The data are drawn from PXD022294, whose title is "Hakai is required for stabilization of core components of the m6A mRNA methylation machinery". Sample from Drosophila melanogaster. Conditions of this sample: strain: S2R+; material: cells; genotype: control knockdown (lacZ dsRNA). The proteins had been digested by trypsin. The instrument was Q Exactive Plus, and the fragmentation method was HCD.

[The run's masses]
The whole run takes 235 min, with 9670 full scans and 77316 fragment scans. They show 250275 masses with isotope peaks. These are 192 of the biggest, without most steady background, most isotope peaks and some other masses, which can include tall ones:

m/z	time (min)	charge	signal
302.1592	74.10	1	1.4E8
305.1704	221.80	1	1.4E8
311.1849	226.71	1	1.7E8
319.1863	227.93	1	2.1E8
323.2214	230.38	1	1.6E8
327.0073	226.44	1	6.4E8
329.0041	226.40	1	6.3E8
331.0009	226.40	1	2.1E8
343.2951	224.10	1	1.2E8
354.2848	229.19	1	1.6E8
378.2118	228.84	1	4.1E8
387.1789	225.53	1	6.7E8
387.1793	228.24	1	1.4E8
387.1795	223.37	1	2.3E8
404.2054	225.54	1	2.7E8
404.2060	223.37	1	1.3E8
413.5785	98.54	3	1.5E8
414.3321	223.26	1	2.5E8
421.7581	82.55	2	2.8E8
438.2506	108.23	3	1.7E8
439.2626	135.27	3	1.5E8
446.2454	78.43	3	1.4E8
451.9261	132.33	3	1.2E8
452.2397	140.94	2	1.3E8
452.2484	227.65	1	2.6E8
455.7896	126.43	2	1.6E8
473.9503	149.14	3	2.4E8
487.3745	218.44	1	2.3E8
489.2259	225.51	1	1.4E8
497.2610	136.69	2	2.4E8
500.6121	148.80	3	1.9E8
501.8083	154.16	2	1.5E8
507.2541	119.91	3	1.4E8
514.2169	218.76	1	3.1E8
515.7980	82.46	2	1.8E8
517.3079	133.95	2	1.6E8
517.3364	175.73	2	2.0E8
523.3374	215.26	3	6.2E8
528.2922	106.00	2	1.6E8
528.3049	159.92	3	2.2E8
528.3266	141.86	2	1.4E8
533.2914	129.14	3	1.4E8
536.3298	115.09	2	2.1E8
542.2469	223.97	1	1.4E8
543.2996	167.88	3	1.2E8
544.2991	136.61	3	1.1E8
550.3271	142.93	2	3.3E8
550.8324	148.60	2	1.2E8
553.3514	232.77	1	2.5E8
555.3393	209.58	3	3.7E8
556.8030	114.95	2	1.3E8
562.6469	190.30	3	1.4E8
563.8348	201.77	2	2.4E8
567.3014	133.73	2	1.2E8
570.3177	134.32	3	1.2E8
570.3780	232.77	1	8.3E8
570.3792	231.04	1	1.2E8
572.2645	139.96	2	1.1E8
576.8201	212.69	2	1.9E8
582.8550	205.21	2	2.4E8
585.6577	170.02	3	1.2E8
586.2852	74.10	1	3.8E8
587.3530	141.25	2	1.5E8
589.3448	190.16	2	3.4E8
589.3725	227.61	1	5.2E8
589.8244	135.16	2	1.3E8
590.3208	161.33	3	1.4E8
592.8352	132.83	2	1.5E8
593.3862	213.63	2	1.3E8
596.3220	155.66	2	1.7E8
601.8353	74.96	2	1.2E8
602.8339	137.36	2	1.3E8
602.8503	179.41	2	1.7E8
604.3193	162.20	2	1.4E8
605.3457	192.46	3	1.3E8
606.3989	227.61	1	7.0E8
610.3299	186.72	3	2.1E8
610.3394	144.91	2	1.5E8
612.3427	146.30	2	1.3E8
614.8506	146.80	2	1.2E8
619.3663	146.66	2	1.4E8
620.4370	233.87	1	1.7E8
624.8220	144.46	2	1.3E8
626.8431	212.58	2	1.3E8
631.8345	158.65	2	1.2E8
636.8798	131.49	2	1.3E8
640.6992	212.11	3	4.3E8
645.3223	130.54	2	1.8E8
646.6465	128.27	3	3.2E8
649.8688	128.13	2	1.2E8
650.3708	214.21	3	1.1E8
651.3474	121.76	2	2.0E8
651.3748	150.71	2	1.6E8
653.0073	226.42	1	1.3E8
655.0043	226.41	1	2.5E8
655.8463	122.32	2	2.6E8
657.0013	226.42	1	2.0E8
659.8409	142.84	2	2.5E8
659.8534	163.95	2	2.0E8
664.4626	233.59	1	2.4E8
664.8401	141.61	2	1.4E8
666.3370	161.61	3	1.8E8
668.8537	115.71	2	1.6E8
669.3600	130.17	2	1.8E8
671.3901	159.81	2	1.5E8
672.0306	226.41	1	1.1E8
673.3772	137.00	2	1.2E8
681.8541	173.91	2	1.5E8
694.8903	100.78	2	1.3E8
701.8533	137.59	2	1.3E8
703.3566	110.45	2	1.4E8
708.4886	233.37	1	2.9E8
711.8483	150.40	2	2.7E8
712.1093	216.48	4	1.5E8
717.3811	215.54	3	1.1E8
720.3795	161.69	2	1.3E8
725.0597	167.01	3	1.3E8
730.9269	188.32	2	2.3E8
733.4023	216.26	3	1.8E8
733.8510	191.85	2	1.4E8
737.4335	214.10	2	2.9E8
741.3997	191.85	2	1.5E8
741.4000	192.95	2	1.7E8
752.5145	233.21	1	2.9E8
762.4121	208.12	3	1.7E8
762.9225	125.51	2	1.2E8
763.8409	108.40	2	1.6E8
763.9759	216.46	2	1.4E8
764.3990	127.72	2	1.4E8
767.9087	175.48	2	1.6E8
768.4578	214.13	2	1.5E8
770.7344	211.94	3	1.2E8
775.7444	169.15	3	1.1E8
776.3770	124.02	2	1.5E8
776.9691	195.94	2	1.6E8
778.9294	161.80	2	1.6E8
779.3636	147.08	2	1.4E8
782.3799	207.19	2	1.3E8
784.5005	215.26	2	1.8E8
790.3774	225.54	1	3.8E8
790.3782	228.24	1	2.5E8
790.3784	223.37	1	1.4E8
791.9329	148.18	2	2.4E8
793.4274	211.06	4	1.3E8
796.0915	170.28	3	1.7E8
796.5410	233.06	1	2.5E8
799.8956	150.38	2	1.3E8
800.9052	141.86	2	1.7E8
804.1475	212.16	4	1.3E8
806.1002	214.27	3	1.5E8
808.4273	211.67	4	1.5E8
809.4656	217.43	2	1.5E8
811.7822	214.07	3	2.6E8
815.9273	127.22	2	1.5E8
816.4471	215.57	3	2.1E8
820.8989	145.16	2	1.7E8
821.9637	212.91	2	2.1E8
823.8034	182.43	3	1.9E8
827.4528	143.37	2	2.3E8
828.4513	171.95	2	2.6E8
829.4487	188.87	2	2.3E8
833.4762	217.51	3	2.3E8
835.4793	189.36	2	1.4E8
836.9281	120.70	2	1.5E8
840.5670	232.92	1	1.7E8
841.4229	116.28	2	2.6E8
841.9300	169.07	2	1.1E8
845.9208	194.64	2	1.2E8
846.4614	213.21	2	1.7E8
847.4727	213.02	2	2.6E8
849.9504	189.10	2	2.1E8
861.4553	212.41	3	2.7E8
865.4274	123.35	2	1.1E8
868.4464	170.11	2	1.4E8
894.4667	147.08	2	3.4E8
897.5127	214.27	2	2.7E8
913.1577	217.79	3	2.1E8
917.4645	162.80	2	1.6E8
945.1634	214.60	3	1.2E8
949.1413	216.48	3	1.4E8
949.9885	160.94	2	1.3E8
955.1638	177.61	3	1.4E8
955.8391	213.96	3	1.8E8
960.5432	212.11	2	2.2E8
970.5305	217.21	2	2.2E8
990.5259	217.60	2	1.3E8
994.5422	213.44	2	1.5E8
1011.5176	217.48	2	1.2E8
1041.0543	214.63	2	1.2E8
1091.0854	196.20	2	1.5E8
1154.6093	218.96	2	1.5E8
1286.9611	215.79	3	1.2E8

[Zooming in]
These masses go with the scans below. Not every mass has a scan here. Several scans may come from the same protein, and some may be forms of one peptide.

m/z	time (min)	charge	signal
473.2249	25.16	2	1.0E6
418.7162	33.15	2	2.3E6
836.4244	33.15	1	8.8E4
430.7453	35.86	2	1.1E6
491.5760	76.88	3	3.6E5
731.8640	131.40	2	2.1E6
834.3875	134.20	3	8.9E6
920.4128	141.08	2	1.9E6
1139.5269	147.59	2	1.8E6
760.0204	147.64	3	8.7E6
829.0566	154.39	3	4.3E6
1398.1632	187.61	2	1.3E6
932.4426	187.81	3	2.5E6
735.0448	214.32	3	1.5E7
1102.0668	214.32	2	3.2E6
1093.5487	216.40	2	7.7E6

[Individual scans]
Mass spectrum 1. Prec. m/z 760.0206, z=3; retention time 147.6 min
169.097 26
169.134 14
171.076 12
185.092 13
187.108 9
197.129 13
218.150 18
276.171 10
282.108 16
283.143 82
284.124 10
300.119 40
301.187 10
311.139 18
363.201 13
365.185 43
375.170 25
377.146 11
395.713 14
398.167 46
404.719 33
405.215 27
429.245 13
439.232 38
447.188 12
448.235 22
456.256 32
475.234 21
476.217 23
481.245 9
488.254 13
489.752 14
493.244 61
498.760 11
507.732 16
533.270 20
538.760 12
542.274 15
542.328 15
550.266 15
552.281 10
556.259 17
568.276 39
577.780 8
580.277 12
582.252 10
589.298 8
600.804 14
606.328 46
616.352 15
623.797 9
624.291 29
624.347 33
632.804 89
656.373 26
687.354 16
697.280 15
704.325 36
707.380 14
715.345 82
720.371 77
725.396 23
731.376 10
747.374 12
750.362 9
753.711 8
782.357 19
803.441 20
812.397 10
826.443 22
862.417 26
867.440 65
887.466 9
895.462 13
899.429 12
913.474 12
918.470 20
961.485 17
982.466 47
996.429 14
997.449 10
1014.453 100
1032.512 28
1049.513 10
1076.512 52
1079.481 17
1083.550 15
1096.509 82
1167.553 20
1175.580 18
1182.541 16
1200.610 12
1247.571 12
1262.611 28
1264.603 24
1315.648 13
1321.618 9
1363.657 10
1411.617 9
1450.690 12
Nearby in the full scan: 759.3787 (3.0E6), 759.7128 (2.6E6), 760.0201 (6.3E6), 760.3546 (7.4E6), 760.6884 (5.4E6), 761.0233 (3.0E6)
Fragment matches:
218.150 y2
365.185 y3
493.244 y4
606.328 y5
720.371 y6
867.440 y7
982.466 y8
1096.509 y9
1167.553 y10
1264.603 y11
632.804 y11++
782.357 y14++
311.139 b2
439.232 b3
568.276 b4
715.345 b5
812.397 b6
899.429 b7
1014.453 b8
507.732 b8++
556.259 b9++
1182.541 b10
1411.617 b12
301.187 y3-CH4SO
429.245 y4-CH4SO
475.234 y4-H2O
476.217 y4-NH3
542.328 y5-CH4SO
589.298 y5-NH3
656.373 y6-CH4SO
803.441 y7-CH4SO
918.470 y8-CH4SO
1032.512 y9-CH4SO
1079.481 y9-NH3
1247.571 y11-NH3
600.804 y11-CH4SO++
623.797 y11-H2O++
624.291 y11-NH3++
750.362 y14-CH4SO++
550.266 b4-H2O
283.143 a2
687.354 a5
169.097 int(PA)
185.092 int(PS)
276.171 int(FK)
282.108 int(PSD-H2O)
284.124 int(DPA)
300.119 int(PSD)
377.146 int(NDF)
398.167 int(DPAN)
405.215 int(FKE)
447.188 int(FPSD)
552.281 int(FKEF)
582.252 int(PSDPAN)
Proposed sequence: YFKEFPSDPANDFNIQM[Oxidation]AK - secure, 99%
Protein: Ubiquitin carboxyl-terminal hydrolase (Usp5, Q9VZU7)

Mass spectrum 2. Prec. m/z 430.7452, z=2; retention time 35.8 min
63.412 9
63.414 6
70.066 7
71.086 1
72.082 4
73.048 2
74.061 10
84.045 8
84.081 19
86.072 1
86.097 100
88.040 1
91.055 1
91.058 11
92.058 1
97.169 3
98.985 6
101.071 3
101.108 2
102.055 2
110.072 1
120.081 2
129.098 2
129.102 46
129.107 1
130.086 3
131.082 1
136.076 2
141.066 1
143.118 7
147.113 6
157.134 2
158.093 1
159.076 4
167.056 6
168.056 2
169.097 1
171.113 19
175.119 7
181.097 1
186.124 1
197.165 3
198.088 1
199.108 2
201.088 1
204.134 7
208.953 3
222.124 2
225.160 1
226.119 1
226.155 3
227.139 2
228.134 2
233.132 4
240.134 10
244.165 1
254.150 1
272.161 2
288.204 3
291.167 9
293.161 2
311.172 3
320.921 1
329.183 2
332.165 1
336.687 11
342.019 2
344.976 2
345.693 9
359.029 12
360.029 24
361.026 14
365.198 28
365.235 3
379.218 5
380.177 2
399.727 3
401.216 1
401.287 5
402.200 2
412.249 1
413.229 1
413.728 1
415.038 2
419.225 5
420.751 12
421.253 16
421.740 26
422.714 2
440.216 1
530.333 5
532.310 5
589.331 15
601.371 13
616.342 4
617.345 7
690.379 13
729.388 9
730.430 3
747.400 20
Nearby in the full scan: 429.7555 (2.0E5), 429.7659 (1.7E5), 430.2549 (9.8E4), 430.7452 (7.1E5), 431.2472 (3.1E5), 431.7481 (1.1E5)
Fragment matches:
147.113 y1
204.134 y2
291.167 y3
419.225 y4
532.310 y5
589.331 y6
690.379 y7
345.693 y7++
747.400 y8
171.113 b2
272.161 b3
329.183 b4
129.102 y1-H2O
130.086 y1-NH3
186.124 y2-H2O
401.216 y4-H2O
402.200 y4-NH3
336.687 y7-H2O++
729.388 y8-H2O
365.198 y8-H2O++
254.150 b3-H2O
311.172 b4-H2O
143.118 a2
244.165 a3
421.740 p-H2O++
131.082 int(GT-CO)
141.066 int(GT-H2O)
159.076 int(GT)
74.061 imm(T)
84.045 imm(Q-NH3)
84.081 imm(K-NH3)
86.097 imm(L/I)
101.071 imm(Q)
101.108 imm(K)
Proposed sequence: LGTGLQSGK - secure, 99%
Protein: Ubiquitin carboxyl-terminal hydrolase (Usp5, Q9VZU7)

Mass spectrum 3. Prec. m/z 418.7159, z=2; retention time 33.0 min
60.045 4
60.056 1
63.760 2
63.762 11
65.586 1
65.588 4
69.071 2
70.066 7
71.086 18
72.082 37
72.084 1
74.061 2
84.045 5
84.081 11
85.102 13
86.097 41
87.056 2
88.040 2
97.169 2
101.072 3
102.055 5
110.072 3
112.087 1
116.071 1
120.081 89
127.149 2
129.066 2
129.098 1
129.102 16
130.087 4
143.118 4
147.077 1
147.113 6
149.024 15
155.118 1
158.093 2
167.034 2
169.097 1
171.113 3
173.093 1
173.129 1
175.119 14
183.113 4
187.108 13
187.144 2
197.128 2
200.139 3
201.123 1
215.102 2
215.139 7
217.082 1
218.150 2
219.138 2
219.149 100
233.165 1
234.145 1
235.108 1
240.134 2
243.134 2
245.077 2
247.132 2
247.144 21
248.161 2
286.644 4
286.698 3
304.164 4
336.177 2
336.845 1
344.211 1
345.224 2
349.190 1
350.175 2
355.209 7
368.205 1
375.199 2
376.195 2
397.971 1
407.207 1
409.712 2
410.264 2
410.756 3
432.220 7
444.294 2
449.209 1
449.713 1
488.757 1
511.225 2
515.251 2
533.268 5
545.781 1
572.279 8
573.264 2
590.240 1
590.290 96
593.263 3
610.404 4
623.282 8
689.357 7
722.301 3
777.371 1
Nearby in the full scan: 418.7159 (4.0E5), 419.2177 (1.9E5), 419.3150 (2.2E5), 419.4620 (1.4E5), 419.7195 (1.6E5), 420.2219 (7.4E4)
Fragment matches:
175.119 y1
375.199 y3
432.220 y4
590.290 y6
689.357 y7
247.144 b2
304.164 b3
533.268 b6
158.093 y1-NH3
572.279 y6-H2O
573.264 y6-NH3
286.644 y6-H2O++
336.177 y7-H2O++
219.149 a2
409.712 p-H2O++
101.072 int(GA-CO)
129.066 int(GA)
72.082 imm(V)
74.061 imm(T)
84.045 imm(E-H2O)
102.055 imm(E)
112.087 imm(R-NH3)
120.081 imm(F)
Proposed sequence: FVGTGAER - secure, 99%
Protein: Ubiquitin carboxyl-terminal hydrolase (Usp5, Q9VZU7)

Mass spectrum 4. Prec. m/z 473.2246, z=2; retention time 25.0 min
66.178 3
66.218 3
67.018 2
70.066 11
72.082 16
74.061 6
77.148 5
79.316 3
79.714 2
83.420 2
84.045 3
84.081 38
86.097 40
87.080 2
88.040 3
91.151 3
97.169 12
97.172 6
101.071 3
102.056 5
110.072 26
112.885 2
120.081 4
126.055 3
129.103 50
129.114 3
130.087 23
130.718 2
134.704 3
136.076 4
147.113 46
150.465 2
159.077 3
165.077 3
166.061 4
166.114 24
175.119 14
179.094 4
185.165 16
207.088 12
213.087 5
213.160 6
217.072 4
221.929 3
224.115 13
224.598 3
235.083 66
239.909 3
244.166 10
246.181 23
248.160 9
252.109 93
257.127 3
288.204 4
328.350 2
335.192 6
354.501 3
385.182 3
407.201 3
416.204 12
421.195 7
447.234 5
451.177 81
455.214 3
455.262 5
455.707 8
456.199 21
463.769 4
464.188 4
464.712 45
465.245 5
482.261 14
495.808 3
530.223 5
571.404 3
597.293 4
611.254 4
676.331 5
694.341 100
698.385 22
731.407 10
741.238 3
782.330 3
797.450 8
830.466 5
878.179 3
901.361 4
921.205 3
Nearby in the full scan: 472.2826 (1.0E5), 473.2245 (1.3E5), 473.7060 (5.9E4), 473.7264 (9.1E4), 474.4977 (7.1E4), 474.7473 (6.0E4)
Fragment matches:
147.113 y1
248.160 y2
335.192 y3
482.261 y4
597.293 y5
694.341 y6
416.204 y7++
252.109 b2
464.188 b4
611.254 b5
129.103 y1-H2O
130.087 y1-NH3
676.331 y6-H2O
407.201 y7-H2O++
235.083 b2-NH3
224.115 a2
464.712 p-NH3++
213.087 int(PD)
70.066 imm(P)
74.061 imm(T)
84.081 imm(K-NH3)
88.040 imm(D)
110.072 imm(H)
120.081 imm(F)
Proposed sequence: NHPDFSTK - secure, 99%
Protein: Ubiquitin carboxyl-terminal hydrolase (Usp5, Q9VZU7)

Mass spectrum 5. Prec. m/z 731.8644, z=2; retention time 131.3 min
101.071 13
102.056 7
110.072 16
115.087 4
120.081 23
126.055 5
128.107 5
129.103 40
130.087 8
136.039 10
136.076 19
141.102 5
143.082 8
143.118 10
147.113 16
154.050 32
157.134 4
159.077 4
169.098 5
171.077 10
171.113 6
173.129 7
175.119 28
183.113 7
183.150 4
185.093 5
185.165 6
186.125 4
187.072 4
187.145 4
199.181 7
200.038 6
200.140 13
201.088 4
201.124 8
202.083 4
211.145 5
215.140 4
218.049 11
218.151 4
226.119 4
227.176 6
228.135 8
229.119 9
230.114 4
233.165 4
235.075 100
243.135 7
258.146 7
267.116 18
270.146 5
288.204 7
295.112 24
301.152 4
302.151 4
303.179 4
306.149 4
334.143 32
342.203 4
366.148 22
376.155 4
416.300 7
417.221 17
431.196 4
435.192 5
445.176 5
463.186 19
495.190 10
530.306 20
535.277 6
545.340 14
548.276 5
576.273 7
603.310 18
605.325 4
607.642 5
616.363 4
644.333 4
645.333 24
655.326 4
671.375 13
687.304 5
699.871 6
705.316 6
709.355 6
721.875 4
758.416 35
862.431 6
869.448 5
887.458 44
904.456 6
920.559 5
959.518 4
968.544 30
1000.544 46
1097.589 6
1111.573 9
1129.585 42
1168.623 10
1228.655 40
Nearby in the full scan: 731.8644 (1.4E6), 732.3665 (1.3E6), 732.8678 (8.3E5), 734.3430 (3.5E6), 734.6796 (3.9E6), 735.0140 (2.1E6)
Fragment matches:
175.119 y1
303.179 y2
417.221 y3
530.306 y4
645.333 y5
758.416 y6
887.458 y7
1000.544 y8
1129.585 y9
1228.655 y10
235.075 b2
334.143 b3
463.186 b4
576.273 b5
705.316 b6
869.448 y7-H2O
1111.573 y9-H2O
171.077 b2-CH4SO
270.146 b3-CH4SO
445.176 b4-H2O
687.304 b6-H2O
306.149 a3
435.192 a4
548.276 a5
699.871 p-CH4SO++
200.140 int(IN-CO)
201.124 int(VE-CO)
215.140 int(EL-CO)
228.135 int(IN)
229.119 int(VE)
243.135 int(EL)
342.203 int(VEL)
376.155 int(M[Oxidation]VE)
101.071 imm(Q)
102.056 imm(E)
Proposed sequence: SM[Oxidation]VELELDINQR - secure, 99%
Protein: Ubiquitin carboxyl-terminal hydrolase (Usp5, Q9VZU7)

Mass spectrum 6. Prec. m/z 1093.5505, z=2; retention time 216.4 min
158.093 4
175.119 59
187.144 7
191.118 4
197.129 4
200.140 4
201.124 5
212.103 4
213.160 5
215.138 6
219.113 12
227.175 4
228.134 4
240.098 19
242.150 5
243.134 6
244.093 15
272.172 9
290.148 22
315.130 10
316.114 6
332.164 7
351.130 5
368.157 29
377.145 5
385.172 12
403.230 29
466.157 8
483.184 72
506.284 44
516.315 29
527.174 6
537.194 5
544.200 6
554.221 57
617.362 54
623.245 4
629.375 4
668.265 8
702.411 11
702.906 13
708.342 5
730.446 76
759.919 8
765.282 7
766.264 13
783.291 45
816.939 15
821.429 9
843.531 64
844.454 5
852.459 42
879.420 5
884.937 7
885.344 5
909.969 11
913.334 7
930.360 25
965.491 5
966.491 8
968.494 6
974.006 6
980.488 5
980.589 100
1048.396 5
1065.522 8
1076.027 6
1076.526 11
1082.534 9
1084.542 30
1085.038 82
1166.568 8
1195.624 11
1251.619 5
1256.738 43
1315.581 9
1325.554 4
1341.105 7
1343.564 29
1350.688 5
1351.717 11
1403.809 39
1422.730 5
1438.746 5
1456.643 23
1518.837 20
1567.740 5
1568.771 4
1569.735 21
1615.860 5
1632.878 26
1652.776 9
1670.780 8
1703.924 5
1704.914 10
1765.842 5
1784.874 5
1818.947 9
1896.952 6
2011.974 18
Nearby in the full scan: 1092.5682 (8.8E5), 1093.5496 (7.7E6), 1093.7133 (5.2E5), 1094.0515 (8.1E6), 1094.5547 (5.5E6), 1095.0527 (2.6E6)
Fragment matches:
175.119 y1
290.148 y2
403.230 y3
516.315 y4
617.362 y5
730.446 y6
843.531 y7
980.589 y8
1256.738 y10
1403.809 y11
702.411 y11++
1518.837 y12
759.919 y12++
1632.878 y13
816.939 y13++
1703.924 y14
852.459 y14++
1818.947 y15
909.969 y15++
974.006 y16++
240.098 b2
368.157 b3
483.184 b4
554.221 b5
668.265 b6
783.291 b7
930.360 b8
1343.564 b11
1456.643 b12
1569.735 b13
1670.780 b14
1896.952 b16
2011.974 b17
158.093 y1-NH3
1615.860 y13-NH3
965.491 y16-NH3++
351.130 b3-NH3
466.157 b4-NH3
537.194 b5-NH3
765.282 b7-H2O
766.264 b7-NH3
913.334 b8-NH3
1325.554 b11-H2O
1652.776 b14-H2O
1765.842 b15-H2O
212.103 a2
1084.542 p-H2O++
1085.038 p-NH3++
187.144 int(LT-CO)
197.129 int(LT-H2O)
215.138 int(LT)
227.175 int(LL)
244.093 int(QD)
315.130 int(QDA)
377.145 int(NDF)
702.906 y11++ isotope
Proposed sequence: [Gln->pyro-Glu]-QQQDANDFYLHLLTLLDR - secure, 99%
Protein: Ubiquitin carboxyl-terminal hydrolase (Usp5, Q9VZU7)

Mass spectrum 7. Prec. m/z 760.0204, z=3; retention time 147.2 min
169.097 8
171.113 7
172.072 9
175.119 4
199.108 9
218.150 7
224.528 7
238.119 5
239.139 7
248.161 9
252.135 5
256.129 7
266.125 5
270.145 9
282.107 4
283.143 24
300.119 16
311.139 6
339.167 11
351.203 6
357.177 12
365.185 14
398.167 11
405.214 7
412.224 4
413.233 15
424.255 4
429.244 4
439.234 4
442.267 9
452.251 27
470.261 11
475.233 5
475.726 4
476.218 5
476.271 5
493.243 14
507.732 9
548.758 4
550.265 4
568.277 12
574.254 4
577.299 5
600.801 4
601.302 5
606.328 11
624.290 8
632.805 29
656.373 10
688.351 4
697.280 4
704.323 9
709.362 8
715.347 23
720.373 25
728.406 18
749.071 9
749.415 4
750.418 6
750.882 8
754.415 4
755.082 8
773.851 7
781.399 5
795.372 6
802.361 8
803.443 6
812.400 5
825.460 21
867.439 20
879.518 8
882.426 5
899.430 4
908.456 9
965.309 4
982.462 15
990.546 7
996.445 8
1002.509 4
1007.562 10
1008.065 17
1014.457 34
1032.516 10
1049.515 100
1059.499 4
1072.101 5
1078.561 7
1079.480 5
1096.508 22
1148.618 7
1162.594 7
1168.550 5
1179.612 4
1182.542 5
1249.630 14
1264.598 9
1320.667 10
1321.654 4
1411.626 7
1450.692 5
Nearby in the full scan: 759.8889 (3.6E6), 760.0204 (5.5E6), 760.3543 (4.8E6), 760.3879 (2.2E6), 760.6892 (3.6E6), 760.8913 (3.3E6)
The same precursor as scan 1 and at about the same time. The peaks in common include that scan's y4, y5, y6, y7, y8, y9, y11 and y11++.
Fragment matches:
218.150 y2
365.185 y3
493.243 y4
606.328 y5
720.373 y6
867.439 y7
982.462 y8
1096.508 y9
548.758 y9++
1264.598 y11
632.805 y11++
311.139 b2
439.234 b3
568.277 b4
715.347 b5
812.400 b6
899.430 b7
1014.457 b8
507.732 b8++
1182.542 b10
1411.626 b12
429.244 y4-CH4SO
475.233 y4-H2O
476.218 y4-NH3
656.373 y6-CH4SO
803.443 y7-CH4SO
1032.516 y9-CH4SO
1079.480 y9-NH3
600.801 y11-CH4SO++
624.290 y11-NH3++
773.851 y14-NH3++
550.265 b4-H2O
795.372 b6-NH3
996.445 b8-H2O
283.143 a2
282.107 int(PSD-H2O)
300.119 int(PSD)
398.167 int(DPAN)
405.214 int(FKE)
601.302 y11-CH4SO++ isotope
Proposed sequence: YFKEFPSDPANDFNIQM[Oxidation]AK - secure, 99%
Protein: Ubiquitin carboxyl-terminal hydrolase (Usp5, Q9VZU7)
Another precursor seems to contribute: TPASLPAEFEIDTK (2+, m/z 759.89): b2 199.108, y2 248.161, b3 270.145, b4 357.177, b5 470.261, y4 476.271, y9 1049.515, y10 1162.594, y11 1249.630, y12 1320.667

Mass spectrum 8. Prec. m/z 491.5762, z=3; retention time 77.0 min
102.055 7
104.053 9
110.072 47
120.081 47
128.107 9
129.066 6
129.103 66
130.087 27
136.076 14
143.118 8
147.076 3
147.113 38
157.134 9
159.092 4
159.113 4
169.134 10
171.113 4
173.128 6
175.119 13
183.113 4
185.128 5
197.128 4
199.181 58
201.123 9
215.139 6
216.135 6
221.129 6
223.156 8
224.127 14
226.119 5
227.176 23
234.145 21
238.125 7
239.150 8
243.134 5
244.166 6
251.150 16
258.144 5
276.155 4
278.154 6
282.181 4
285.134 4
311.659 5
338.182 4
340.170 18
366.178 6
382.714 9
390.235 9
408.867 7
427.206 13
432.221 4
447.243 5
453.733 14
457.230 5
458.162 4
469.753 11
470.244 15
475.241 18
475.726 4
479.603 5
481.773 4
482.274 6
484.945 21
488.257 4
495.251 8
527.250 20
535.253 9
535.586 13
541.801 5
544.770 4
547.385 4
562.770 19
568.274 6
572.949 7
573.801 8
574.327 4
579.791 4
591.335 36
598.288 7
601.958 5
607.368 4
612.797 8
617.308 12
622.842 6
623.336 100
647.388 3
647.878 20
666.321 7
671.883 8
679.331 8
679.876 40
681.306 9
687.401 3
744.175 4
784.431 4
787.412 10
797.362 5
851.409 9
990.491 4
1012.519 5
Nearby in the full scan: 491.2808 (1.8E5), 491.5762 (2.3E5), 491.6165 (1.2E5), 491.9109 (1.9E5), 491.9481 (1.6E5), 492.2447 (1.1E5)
Fragment matches:
147.113 y1
278.154 y2
681.306 y6
851.409 y8
568.274 y10++
251.150 b2
338.182 b3
475.241 b4
238.125 b4++
311.659 b5++
679.331 b6
340.170 b6++
453.733 b8++
527.250 b9++
562.770 b10++
598.288 b11++
129.103 y1-H2O
130.087 y1-NH3
617.308 y6-CH4SO
787.412 y8-CH4SO
457.230 b4-H2O
223.156 a2
447.243 a4
470.244 p-CH4SO+++
432.221 int(FGIN)
104.053 imm(M)
110.072 imm(H)
120.081 imm(F)
Proposed sequence: HLSHFGINM[Oxidation]AAMK - secure, 99%
Protein: Ubiquitin carboxyl-terminal hydrolase (Usp5, Q9VZU7)

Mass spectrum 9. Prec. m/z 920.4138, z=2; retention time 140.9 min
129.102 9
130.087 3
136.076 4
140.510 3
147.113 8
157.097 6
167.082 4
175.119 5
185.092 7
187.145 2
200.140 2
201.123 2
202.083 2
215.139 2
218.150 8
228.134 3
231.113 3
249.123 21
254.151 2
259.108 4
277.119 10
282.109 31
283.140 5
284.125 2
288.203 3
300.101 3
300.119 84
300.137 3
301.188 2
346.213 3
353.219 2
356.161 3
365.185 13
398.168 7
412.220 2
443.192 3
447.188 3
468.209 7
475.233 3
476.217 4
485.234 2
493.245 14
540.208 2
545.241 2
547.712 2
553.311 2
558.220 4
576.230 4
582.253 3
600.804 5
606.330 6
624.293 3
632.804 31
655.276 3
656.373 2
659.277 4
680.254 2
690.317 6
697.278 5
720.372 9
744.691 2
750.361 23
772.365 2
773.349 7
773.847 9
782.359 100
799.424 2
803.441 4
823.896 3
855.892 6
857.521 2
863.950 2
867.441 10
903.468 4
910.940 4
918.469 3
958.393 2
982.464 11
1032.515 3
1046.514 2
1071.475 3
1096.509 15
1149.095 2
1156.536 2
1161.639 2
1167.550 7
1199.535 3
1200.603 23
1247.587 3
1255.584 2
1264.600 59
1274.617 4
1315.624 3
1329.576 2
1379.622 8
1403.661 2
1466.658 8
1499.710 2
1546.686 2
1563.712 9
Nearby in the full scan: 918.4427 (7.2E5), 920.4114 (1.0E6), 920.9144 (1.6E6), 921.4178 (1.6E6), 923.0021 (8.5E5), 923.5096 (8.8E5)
Compared with scan 7, this peptide measures about 438.23 Da lighter. Shared peaks include scan 7's y4, y5, y6, y7, y8, y9, y11 and y11++. Moved by the same mass: scan 7's b5 to 277.119 (b2 here), b8 to 576.230 (b5 here).
Fragment matches:
147.113 y1
218.150 y2
365.185 y3
493.245 y4
606.330 y5
720.372 y6
867.441 y7
982.464 y8
1096.509 y9
1167.550 y10
1264.600 y11
632.804 y11++
1379.622 y12
690.317 y12++
1466.658 y13
1563.712 y14
782.359 y14++
855.892 y15++
277.119 b2
576.230 b5
129.102 y1-H2O
130.087 y1-NH3
200.140 y2-H2O
201.123 y2-NH3
301.188 y3-CH4SO
475.233 y4-H2O
476.217 y4-NH3
656.373 y6-CH4SO
803.441 y7-CH4SO
918.469 y8-CH4SO
1032.515 y9-CH4SO
1200.603 y11-CH4SO
600.804 y11-CH4SO++
624.293 y11-NH3++
1315.624 y12-CH4SO
1499.710 y14-CH4SO
1546.686 y14-NH3
750.361 y14-CH4SO++
773.349 y14-H2O++
773.847 y14-NH3++
823.896 y15-CH4SO++
259.108 b2-H2O
356.161 b3-H2O
443.192 b4-H2O
558.220 b5-H2O
655.276 b6-H2O
1329.576 b12-H2O
249.123 a2
157.097 int(PS-CO)
167.082 int(PS-H2O)
185.092 int(PS)
228.134 int(NI)
282.109 int(PSD-H2O)
283.140 int(PAN)
284.125 int(DPA)
300.119 int(PSD)
398.168 int(DPAN)
447.188 int(FPSD)
468.209 int(PSDPA)
582.253 int(PSDPAN)
659.277 int(PANDFN)
Proposed sequence: EFPSDPANDFNIQM[Oxidation]AK - secure, 99%
Protein: Ubiquitin carboxyl-terminal hydrolase (Usp5, Q9VZU7)

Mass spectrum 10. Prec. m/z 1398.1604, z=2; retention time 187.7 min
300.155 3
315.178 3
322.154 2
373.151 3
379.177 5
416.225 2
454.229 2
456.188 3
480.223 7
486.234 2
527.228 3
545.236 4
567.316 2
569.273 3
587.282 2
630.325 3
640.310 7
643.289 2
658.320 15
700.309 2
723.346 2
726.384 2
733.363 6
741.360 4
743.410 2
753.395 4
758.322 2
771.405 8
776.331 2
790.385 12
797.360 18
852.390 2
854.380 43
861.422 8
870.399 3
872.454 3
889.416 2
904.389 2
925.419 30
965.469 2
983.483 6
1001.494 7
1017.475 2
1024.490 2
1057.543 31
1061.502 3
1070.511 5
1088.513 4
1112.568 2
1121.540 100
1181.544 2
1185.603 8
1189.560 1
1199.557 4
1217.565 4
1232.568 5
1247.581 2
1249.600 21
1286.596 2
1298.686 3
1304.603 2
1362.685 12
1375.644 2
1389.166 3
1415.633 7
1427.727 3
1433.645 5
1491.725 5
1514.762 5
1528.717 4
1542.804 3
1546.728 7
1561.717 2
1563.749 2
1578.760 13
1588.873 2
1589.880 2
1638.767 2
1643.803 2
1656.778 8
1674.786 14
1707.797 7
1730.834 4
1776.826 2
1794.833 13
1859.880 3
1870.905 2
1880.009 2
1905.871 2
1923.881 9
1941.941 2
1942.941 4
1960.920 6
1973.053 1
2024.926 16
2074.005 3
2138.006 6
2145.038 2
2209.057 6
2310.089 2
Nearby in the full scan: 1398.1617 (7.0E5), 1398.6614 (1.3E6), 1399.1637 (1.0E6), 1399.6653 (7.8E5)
Fragment matches:
322.154 y2
379.177 y3
480.223 y4
643.289 y5
700.309 y6
797.360 y7
854.380 y8
925.419 y9
1024.490 y10
1121.540 y11
1249.600 y12
1362.685 y13
1491.725 y14
1578.760 y15
1707.797 y16
1794.833 y17
1923.881 y18
2024.926 y19
2138.006 y20
2209.057 y21
2310.089 y22
300.155 b3
486.234 b4
587.282 b5
658.320 b6
771.405 b7
872.454 b8
1001.494 b9
1217.565 b11
1304.603 b12
1433.645 b13
1546.728 b14
1674.786 b15
1870.905 b17
1941.941 b18
315.178 y3-CH4SO
416.225 y4-CH4SO
733.363 y7-CH4SO
790.385 y8-CH4SO
861.422 y9-CH4SO
1057.543 y11-CH4SO
1185.603 y12-CH4SO
1232.568 y12-NH3
1298.686 y13-CH4SO
1427.727 y14-CH4SO
1514.762 y15-CH4SO
1643.803 y16-CH4SO
1730.834 y17-CH4SO
1776.826 y17-H2O
1859.880 y18-CH4SO
1905.871 y18-H2O
1960.920 y19-CH4SO
2074.005 y20-CH4SO
2145.038 y21-CH4SO
569.273 b5-H2O
640.310 b6-H2O
753.395 b7-H2O
983.483 b9-H2O
1070.511 b10-H2O
1199.557 b11-H2O
1286.596 b12-H2O
1415.633 b13-H2O
1528.717 b14-H2O
1656.778 b15-H2O
630.325 a6
743.410 a7
1389.166 p-H2O++
373.151 int(GEW)
1942.941 b18 isotope
Proposed sequence: IGEWTALTESESELQPVAGPGYTGM[Oxidation]R - secure, 99%
Protein: Ubiquitin carboxyl-terminal hydrolase (Usp5, Q9VZU7)

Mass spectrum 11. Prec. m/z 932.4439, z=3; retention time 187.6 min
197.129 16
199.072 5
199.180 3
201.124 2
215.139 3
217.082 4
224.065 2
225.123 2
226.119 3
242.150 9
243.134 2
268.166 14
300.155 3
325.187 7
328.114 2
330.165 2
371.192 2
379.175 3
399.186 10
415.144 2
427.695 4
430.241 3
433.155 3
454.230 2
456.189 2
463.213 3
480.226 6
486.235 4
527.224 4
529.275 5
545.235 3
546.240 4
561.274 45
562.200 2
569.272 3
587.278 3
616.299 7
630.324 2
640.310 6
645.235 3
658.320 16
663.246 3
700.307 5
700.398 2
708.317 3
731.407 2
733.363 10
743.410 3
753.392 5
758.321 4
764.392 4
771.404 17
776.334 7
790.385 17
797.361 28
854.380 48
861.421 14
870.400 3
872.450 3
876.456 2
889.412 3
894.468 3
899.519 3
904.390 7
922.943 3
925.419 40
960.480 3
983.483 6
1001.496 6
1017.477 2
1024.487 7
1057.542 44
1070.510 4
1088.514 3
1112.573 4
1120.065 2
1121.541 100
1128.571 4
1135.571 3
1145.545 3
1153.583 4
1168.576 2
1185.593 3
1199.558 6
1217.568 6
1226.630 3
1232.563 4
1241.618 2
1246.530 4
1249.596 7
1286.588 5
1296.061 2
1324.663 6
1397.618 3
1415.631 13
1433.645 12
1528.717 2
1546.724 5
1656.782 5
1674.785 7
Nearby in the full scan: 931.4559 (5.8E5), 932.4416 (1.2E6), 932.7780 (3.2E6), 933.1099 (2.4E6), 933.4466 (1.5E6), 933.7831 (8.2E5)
The same neutral mass as scan 10, in a different charge state and at about the same time. The peaks in common include scan 10's y4, y6, y7, y8, y9, y10, y11 and y12.
Fragment matches:
379.175 y3
480.226 y4
700.307 y6
797.361 y7
399.186 y7++
854.380 y8
427.695 y8++
925.419 y9
463.213 y9++
1024.487 y10
1121.541 y11
561.274 y11++
1249.596 y12
300.155 b3
486.235 b4
587.278 b5
658.320 b6
771.404 b7
872.450 b8
1001.496 b9
1217.568 b11
1433.645 b13
1546.724 b14
1674.785 b15
733.363 y7-CH4SO
790.385 y8-CH4SO
861.421 y9-CH4SO
1057.542 y11-CH4SO
529.275 y11-CH4SO++
1185.593 y12-CH4SO
1232.563 y12-NH3
616.299 y12-H2O++
889.412 y17-NH3++
569.272 b5-H2O
640.310 b6-H2O
753.392 b7-H2O
983.483 b9-H2O
1070.510 b10-H2O
1199.558 b11-H2O
1286.588 b12-H2O
1415.631 b13-H2O
1528.717 b14-H2O
1656.782 b15-H2O
630.324 a6
743.410 a7
197.129 int(PV)
199.072 int(ES-H2O)
215.139 int(LT)
217.082 int(ES)
225.123 int(EL-H2O)
226.119 int(QP)
242.150 int(LQ)
243.134 int(EL)
268.166 int(PVA)
325.187 int(QPV)
330.165 int(SEL)
371.192 int(ELQ)
433.155 int(ESES)
Proposed sequence: IGEWTALTESESELQPVAGPGYTGM[Oxidation]R - secure, 99%
Protein: Ubiquitin carboxyl-terminal hydrolase (Usp5, Q9VZU7)

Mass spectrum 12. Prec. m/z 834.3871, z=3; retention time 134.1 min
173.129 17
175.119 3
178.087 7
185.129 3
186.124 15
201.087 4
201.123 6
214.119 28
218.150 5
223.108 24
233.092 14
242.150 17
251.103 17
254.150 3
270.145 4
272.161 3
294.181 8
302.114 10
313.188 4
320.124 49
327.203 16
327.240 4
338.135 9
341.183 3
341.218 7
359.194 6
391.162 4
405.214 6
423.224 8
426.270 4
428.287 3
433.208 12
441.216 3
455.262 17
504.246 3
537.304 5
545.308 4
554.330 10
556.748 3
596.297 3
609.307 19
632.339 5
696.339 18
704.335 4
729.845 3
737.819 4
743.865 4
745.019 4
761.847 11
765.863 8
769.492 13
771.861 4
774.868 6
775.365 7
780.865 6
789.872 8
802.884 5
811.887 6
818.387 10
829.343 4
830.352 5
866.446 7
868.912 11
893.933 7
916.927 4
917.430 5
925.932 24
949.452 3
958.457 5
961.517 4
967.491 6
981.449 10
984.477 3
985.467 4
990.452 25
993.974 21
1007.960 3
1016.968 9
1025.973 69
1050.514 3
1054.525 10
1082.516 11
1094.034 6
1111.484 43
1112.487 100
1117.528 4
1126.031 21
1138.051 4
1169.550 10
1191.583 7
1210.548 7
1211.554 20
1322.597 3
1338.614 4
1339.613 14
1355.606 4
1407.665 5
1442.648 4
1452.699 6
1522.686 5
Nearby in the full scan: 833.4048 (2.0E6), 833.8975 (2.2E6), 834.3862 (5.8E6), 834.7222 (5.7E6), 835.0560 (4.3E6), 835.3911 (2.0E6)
Fragment matches:
294.181 y2
441.216 y3
609.307 y5
696.339 y6
405.214 y7++
866.446 y8
967.491 y9
1054.525 y10
1191.583 y11
596.297 y11++
1407.665 y13
704.335 y13++
1522.686 y14
761.847 y14++
818.387 y15++
868.912 y16++
925.932 y17++
990.452 y18++
1025.973 y19++
1082.516 y20++
1126.031 y21++
1169.550 y22++
251.103 b2
338.135 b3
545.308 y5-CH4SO
632.339 y6-CH4SO
729.845 y14-CH4SO++
893.933 y17-CH4SO++
916.927 y17-H2O++
958.457 y18-CH4SO++
981.449 y18-H2O++
993.974 y19-CH4SO++
1016.968 y19-H2O++
1050.514 y20-CH4SO++
1094.034 y21-CH4SO++
1117.528 y21-NH3++
233.092 b2-H2O
320.124 b3-H2O
433.208 b4-H2O
504.246 b5-H2O
223.108 a2
173.129 int(SI-CO)
185.129 int(IA)
201.087 int(AE)
201.123 int(SI)
254.150 int(SIA-H2O)
272.161 int(SIA)
359.194 int(SSIA)
917.430 y17-H2O++ isotope
Proposed sequence: YSSIAENTLDTDHSTGISPAM[Oxidation]FK - secure, 99%
Protein: Ubiquitin carboxyl-terminal hydrolase (Usp5, Q9VZU7)

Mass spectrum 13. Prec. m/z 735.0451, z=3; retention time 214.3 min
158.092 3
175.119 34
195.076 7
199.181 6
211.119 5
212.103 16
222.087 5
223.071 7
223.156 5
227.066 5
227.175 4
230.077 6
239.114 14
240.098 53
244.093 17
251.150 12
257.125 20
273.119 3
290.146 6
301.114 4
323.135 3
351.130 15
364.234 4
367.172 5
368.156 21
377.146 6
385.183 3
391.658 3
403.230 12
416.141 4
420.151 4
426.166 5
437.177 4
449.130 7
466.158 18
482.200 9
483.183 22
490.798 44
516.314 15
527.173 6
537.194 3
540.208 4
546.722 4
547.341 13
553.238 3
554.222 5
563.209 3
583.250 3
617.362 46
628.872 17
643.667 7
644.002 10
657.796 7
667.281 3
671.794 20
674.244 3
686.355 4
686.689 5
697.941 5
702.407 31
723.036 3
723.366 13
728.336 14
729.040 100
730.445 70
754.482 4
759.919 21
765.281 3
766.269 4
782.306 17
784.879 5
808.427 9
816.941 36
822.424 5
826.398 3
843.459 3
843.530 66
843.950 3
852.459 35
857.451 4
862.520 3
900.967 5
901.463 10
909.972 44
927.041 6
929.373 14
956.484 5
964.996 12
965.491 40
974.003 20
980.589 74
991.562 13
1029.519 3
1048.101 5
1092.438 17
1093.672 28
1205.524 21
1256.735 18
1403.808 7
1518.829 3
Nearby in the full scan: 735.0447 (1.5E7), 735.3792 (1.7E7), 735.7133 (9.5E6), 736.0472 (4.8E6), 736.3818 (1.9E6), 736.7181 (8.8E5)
Relative to scan 6, this peptide measures about 17.03 Da heavier. Recurring here: that scan's y11, y11++, y12, y12++, y13++, y14++, y15++ and y16++. Moved by the same mass: scan 6's b2 to 257.125, b3 to 385.183.
Fragment matches:
175.119 y1
290.146 y2
403.230 y3
516.314 y4
617.362 y5
730.445 y6
843.530 y7
980.589 y8
490.798 y8++
1093.672 y9
547.341 y9++
1256.735 y10
628.872 y10++
1403.808 y11
702.407 y11++
1518.829 y12
759.919 y12++
816.941 y13++
852.459 y14++
909.972 y15++
974.003 y16++
257.125 b2
385.183 b3
158.092 y1-NH3
273.119 y2-NH3
808.427 y13-NH3++
843.459 y14-H2O++
843.950 y14-NH3++
901.463 y15-NH3++
964.996 y16-H2O++
965.491 y16-NH3++
1029.519 y17-NH3++
239.114 b2-H2O
240.098 b2-NH3
367.172 b3-H2O
368.156 b3-NH3
482.200 b4-H2O
483.183 b4-NH3
553.238 b5-H2O
554.222 b5-NH3
667.281 b6-H2O
782.306 b7-H2O
929.373 b8-H2O
1092.438 b9-H2O
1205.524 b10-H2O
671.794 b11-H2O++
728.336 b12-H2O++
784.879 b13-H2O++
729.040 p-H2O+++
199.181 int(LL-CO)
223.156 int(LH-CO)
227.175 int(LL)
230.077 int(ND)
244.093 int(QD)
251.150 int(LH)
301.114 int(DAN)
364.234 int(LHL)
377.146 int(NDF)
416.141 int(DAND)
426.166 int(DFY)
540.208 int(NDFY)
Proposed sequence: QQQDANDFYLHLLTLLDR - secure, 99%
Protein: Ubiquitin carboxyl-terminal hydrolase (Usp5, Q9VZU7)

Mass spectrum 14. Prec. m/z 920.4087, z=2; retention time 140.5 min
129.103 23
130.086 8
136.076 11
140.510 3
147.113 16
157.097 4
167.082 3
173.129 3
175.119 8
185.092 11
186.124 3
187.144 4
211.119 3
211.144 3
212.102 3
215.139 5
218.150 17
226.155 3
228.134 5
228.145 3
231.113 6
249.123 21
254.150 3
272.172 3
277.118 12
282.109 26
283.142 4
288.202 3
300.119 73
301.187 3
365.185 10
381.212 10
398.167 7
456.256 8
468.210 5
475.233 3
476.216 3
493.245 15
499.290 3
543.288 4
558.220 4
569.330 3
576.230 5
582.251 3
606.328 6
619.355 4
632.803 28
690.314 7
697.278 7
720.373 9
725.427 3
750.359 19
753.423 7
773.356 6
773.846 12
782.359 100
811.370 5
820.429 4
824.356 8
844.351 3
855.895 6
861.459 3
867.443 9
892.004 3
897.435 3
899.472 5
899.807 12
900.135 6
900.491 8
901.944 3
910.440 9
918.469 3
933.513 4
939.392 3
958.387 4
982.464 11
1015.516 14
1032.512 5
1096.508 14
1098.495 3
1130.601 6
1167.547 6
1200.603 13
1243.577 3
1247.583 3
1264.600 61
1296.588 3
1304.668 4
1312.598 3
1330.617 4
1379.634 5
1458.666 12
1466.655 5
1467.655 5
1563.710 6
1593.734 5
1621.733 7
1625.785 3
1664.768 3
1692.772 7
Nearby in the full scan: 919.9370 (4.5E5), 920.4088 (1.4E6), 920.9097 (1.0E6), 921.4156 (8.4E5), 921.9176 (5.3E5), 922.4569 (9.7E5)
Same precursor as scan 9 and at about the same time. The peaks in common include that scan's y11, y11++, y12, y12++, y13, y14, y14++ and y15++.
Fragment matches:
147.113 y1
218.150 y2
365.185 y3
493.245 y4
606.328 y5
720.373 y6
867.443 y7
982.464 y8
1096.508 y9
1167.547 y10
1264.600 y11
632.803 y11++
1379.634 y12
690.314 y12++
1466.655 y13
1563.710 y14
782.359 y14++
855.895 y15++
277.118 b2
576.230 b5
129.103 y1-H2O
130.086 y1-NH3
301.187 y3-CH4SO
475.233 y4-H2O
476.216 y4-NH3
918.469 y8-CH4SO
1032.512 y9-CH4SO
1200.603 y11-CH4SO
1247.583 y11-NH3
750.359 y14-CH4SO++
773.356 y14-H2O++
773.846 y14-NH3++
1692.772 y15-H2O
558.220 b5-H2O
249.123 a2
157.097 int(PS-CO)
167.082 int(PS-H2O)
185.092 int(PS)
228.134 int(NI)
282.109 int(PSD-H2O)
283.142 int(PAN)
300.119 int(PSD)
398.167 int(DPAN)
468.210 int(PSDPA)
582.251 int(PSDPAN)
1467.655 y13 isotope
Proposed sequence: EFPSDPANDFNIQM[Oxidation]AK - probable, 90%
Protein: Ubiquitin carboxyl-terminal hydrolase (Usp5, Q9VZU7)

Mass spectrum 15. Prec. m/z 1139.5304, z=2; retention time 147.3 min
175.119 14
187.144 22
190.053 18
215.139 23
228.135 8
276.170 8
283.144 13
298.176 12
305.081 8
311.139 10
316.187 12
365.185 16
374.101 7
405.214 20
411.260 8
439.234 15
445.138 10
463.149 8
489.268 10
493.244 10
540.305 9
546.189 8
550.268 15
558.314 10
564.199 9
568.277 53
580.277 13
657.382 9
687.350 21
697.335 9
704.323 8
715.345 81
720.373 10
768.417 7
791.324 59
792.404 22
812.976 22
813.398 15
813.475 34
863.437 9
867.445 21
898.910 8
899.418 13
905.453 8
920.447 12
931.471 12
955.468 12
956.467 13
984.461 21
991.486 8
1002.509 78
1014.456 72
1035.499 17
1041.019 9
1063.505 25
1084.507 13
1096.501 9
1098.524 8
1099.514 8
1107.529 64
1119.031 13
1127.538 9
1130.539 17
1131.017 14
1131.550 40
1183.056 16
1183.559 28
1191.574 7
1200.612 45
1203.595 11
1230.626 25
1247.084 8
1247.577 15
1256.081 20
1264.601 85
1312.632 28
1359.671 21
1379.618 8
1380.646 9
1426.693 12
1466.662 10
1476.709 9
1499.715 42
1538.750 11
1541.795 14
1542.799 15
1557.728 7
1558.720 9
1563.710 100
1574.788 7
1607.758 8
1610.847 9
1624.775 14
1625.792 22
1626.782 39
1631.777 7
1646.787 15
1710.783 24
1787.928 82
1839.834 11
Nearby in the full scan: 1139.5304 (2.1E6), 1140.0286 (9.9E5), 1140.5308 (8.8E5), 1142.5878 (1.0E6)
Same neutral mass as scan 1, at another charge and at about the same time. Recurring here: that scan's b5, b8, y3, y4, y6, y7, y9 and y11.
Fragment matches:
365.185 y3
493.244 y4
720.373 y6
867.445 y7
1096.501 y9
1264.601 y11
1379.618 y12
1466.662 y13
1563.710 y14
1710.783 y15
1839.834 y16
984.461 y17++
311.139 b2
439.234 b3
568.277 b4
715.345 b5
1014.456 b8
1247.577 y11-NH3
1499.715 y14-CH4SO
1646.787 y15-CH4SO
550.268 b4-H2O
697.335 b5-H2O
283.144 a2
687.350 a5
1107.529 p-CH4SO++
1131.017 p-NH3++
405.214 int(FKE)
Proposed sequence: YFKEFPSDPANDFNIQM[Oxidation]AK - secure, 99%
Protein: Ubiquitin carboxyl-terminal hydrolase (Usp5, Q9VZU7)

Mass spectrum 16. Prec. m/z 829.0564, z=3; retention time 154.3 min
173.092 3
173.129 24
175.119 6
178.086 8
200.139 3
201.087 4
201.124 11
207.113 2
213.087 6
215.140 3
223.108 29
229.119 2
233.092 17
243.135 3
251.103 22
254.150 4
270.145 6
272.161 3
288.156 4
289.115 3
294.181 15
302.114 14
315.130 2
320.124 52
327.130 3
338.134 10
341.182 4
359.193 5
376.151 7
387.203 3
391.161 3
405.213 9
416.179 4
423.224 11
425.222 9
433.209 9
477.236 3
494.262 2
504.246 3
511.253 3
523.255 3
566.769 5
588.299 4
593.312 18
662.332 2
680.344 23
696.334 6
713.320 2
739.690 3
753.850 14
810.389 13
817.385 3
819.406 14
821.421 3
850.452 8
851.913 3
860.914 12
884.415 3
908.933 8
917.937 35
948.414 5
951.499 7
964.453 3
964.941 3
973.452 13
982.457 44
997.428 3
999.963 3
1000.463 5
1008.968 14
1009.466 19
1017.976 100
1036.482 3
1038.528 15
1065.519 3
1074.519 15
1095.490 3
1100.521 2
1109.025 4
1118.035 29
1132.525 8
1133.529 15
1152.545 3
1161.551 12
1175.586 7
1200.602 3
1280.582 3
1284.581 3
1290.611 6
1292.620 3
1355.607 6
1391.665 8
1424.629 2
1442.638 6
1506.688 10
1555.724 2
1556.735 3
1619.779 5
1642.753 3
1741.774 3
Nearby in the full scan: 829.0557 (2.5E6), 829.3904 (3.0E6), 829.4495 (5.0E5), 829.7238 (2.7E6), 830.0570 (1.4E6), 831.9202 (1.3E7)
Compared with scan 12, this peptide measures about 15.99 Da lighter. The peaks in common include that scan's b2, b3 and y2. Moved by the same mass: that scan's y3 to 425.222, y5 to 593.312, y6 to 680.344, y8 to 850.452, y9 to 951.499.
Fragment matches:
294.181 y2
425.222 y3
593.312 y5
680.344 y6
850.452 y8
951.499 y9
1038.528 y10
1175.586 y11
588.299 y11++
1290.611 y12
1391.665 y13
696.334 y13++
1506.688 y14
753.850 y14++
1619.779 y15
810.389 y15++
860.914 y16++
917.937 y17++
982.457 y18++
1017.976 y19++
1074.519 y20++
1118.035 y21++
1161.551 y22++
251.103 b2
338.134 b3
662.332 y6-H2O
511.253 y10-NH3++
851.913 y16-H2O++
908.933 y17-H2O++
973.452 y18-H2O++
1008.968 y19-H2O++
1009.466 y19-NH3++
1065.519 y20-H2O++
1109.025 y21-H2O++
1152.545 y22-H2O++
233.092 b2-H2O
320.124 b3-H2O
433.209 b4-H2O
504.246 b5-H2O
223.108 a2
173.092 int(AE-CO)
173.129 int(SI-CO)
201.087 int(AE)
201.124 int(SI)
215.140 int(TL)
229.119 int(LD)
254.150 int(SIA-H2O)
270.145 int(SSI-H2O)
272.161 int(SIA)
288.156 int(SSI)
315.130 int(AEN)
359.193 int(SSIA)
416.179 int(AENT)
Proposed sequence: YSSIAENTLDTDHSTGISPAMFK - secure, 99%
Protein: Ubiquitin carboxyl-terminal hydrolase (Usp5, Q9VZU7)

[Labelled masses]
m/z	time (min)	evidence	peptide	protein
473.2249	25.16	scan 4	NHPDFSTK	Usp5
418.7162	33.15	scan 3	FVGTGAER	Usp5
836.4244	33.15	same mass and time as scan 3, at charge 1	FVGTGAER	Usp5
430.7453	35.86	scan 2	LGTGLQSGK	Usp5
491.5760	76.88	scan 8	HLSHFGINM[Oxidation]AAMK	Usp5
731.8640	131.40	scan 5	SM[Oxidation]VELELDINQR	Usp5
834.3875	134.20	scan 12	YSSIAENTLDTDHSTGISPAM[Oxidation]FK	Usp5
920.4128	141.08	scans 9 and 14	EFPSDPANDFNIQM[Oxidation]AK	Usp5
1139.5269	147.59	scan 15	YFKEFPSDPANDFNIQM[Oxidation]AK	Usp5
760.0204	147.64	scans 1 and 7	YFKEFPSDPANDFNIQM[Oxidation]AK	Usp5
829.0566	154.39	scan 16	YSSIAENTLDTDHSTGISPAMFK	Usp5
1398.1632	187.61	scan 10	IGEWTALTESESELQPVAGPGYTGM[Oxidation]R	Usp5
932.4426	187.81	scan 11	IGEWTALTESESELQPVAGPGYTGM[Oxidation]R	Usp5
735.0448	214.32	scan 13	QQQDANDFYLHLLTLLDR	Usp5
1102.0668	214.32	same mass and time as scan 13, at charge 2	QQQDANDFYLHLLTLLDR	Usp5
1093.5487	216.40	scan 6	[Gln->pyro-Glu]-QQQDANDFYLHLLTLLDR	Usp5

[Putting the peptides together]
- Scans 1, 2, 3, 4, 5, 6, 7, 8, 9, 10, 11, 12, 13, 14, 15 and 16: 10 peptides of Ubiquitin carboxyl-terminal hydrolase (Usp5, Q9VZU7). These scans cover residues 281-293, 298-335, 360-418 and 424-449 of its 827 residues.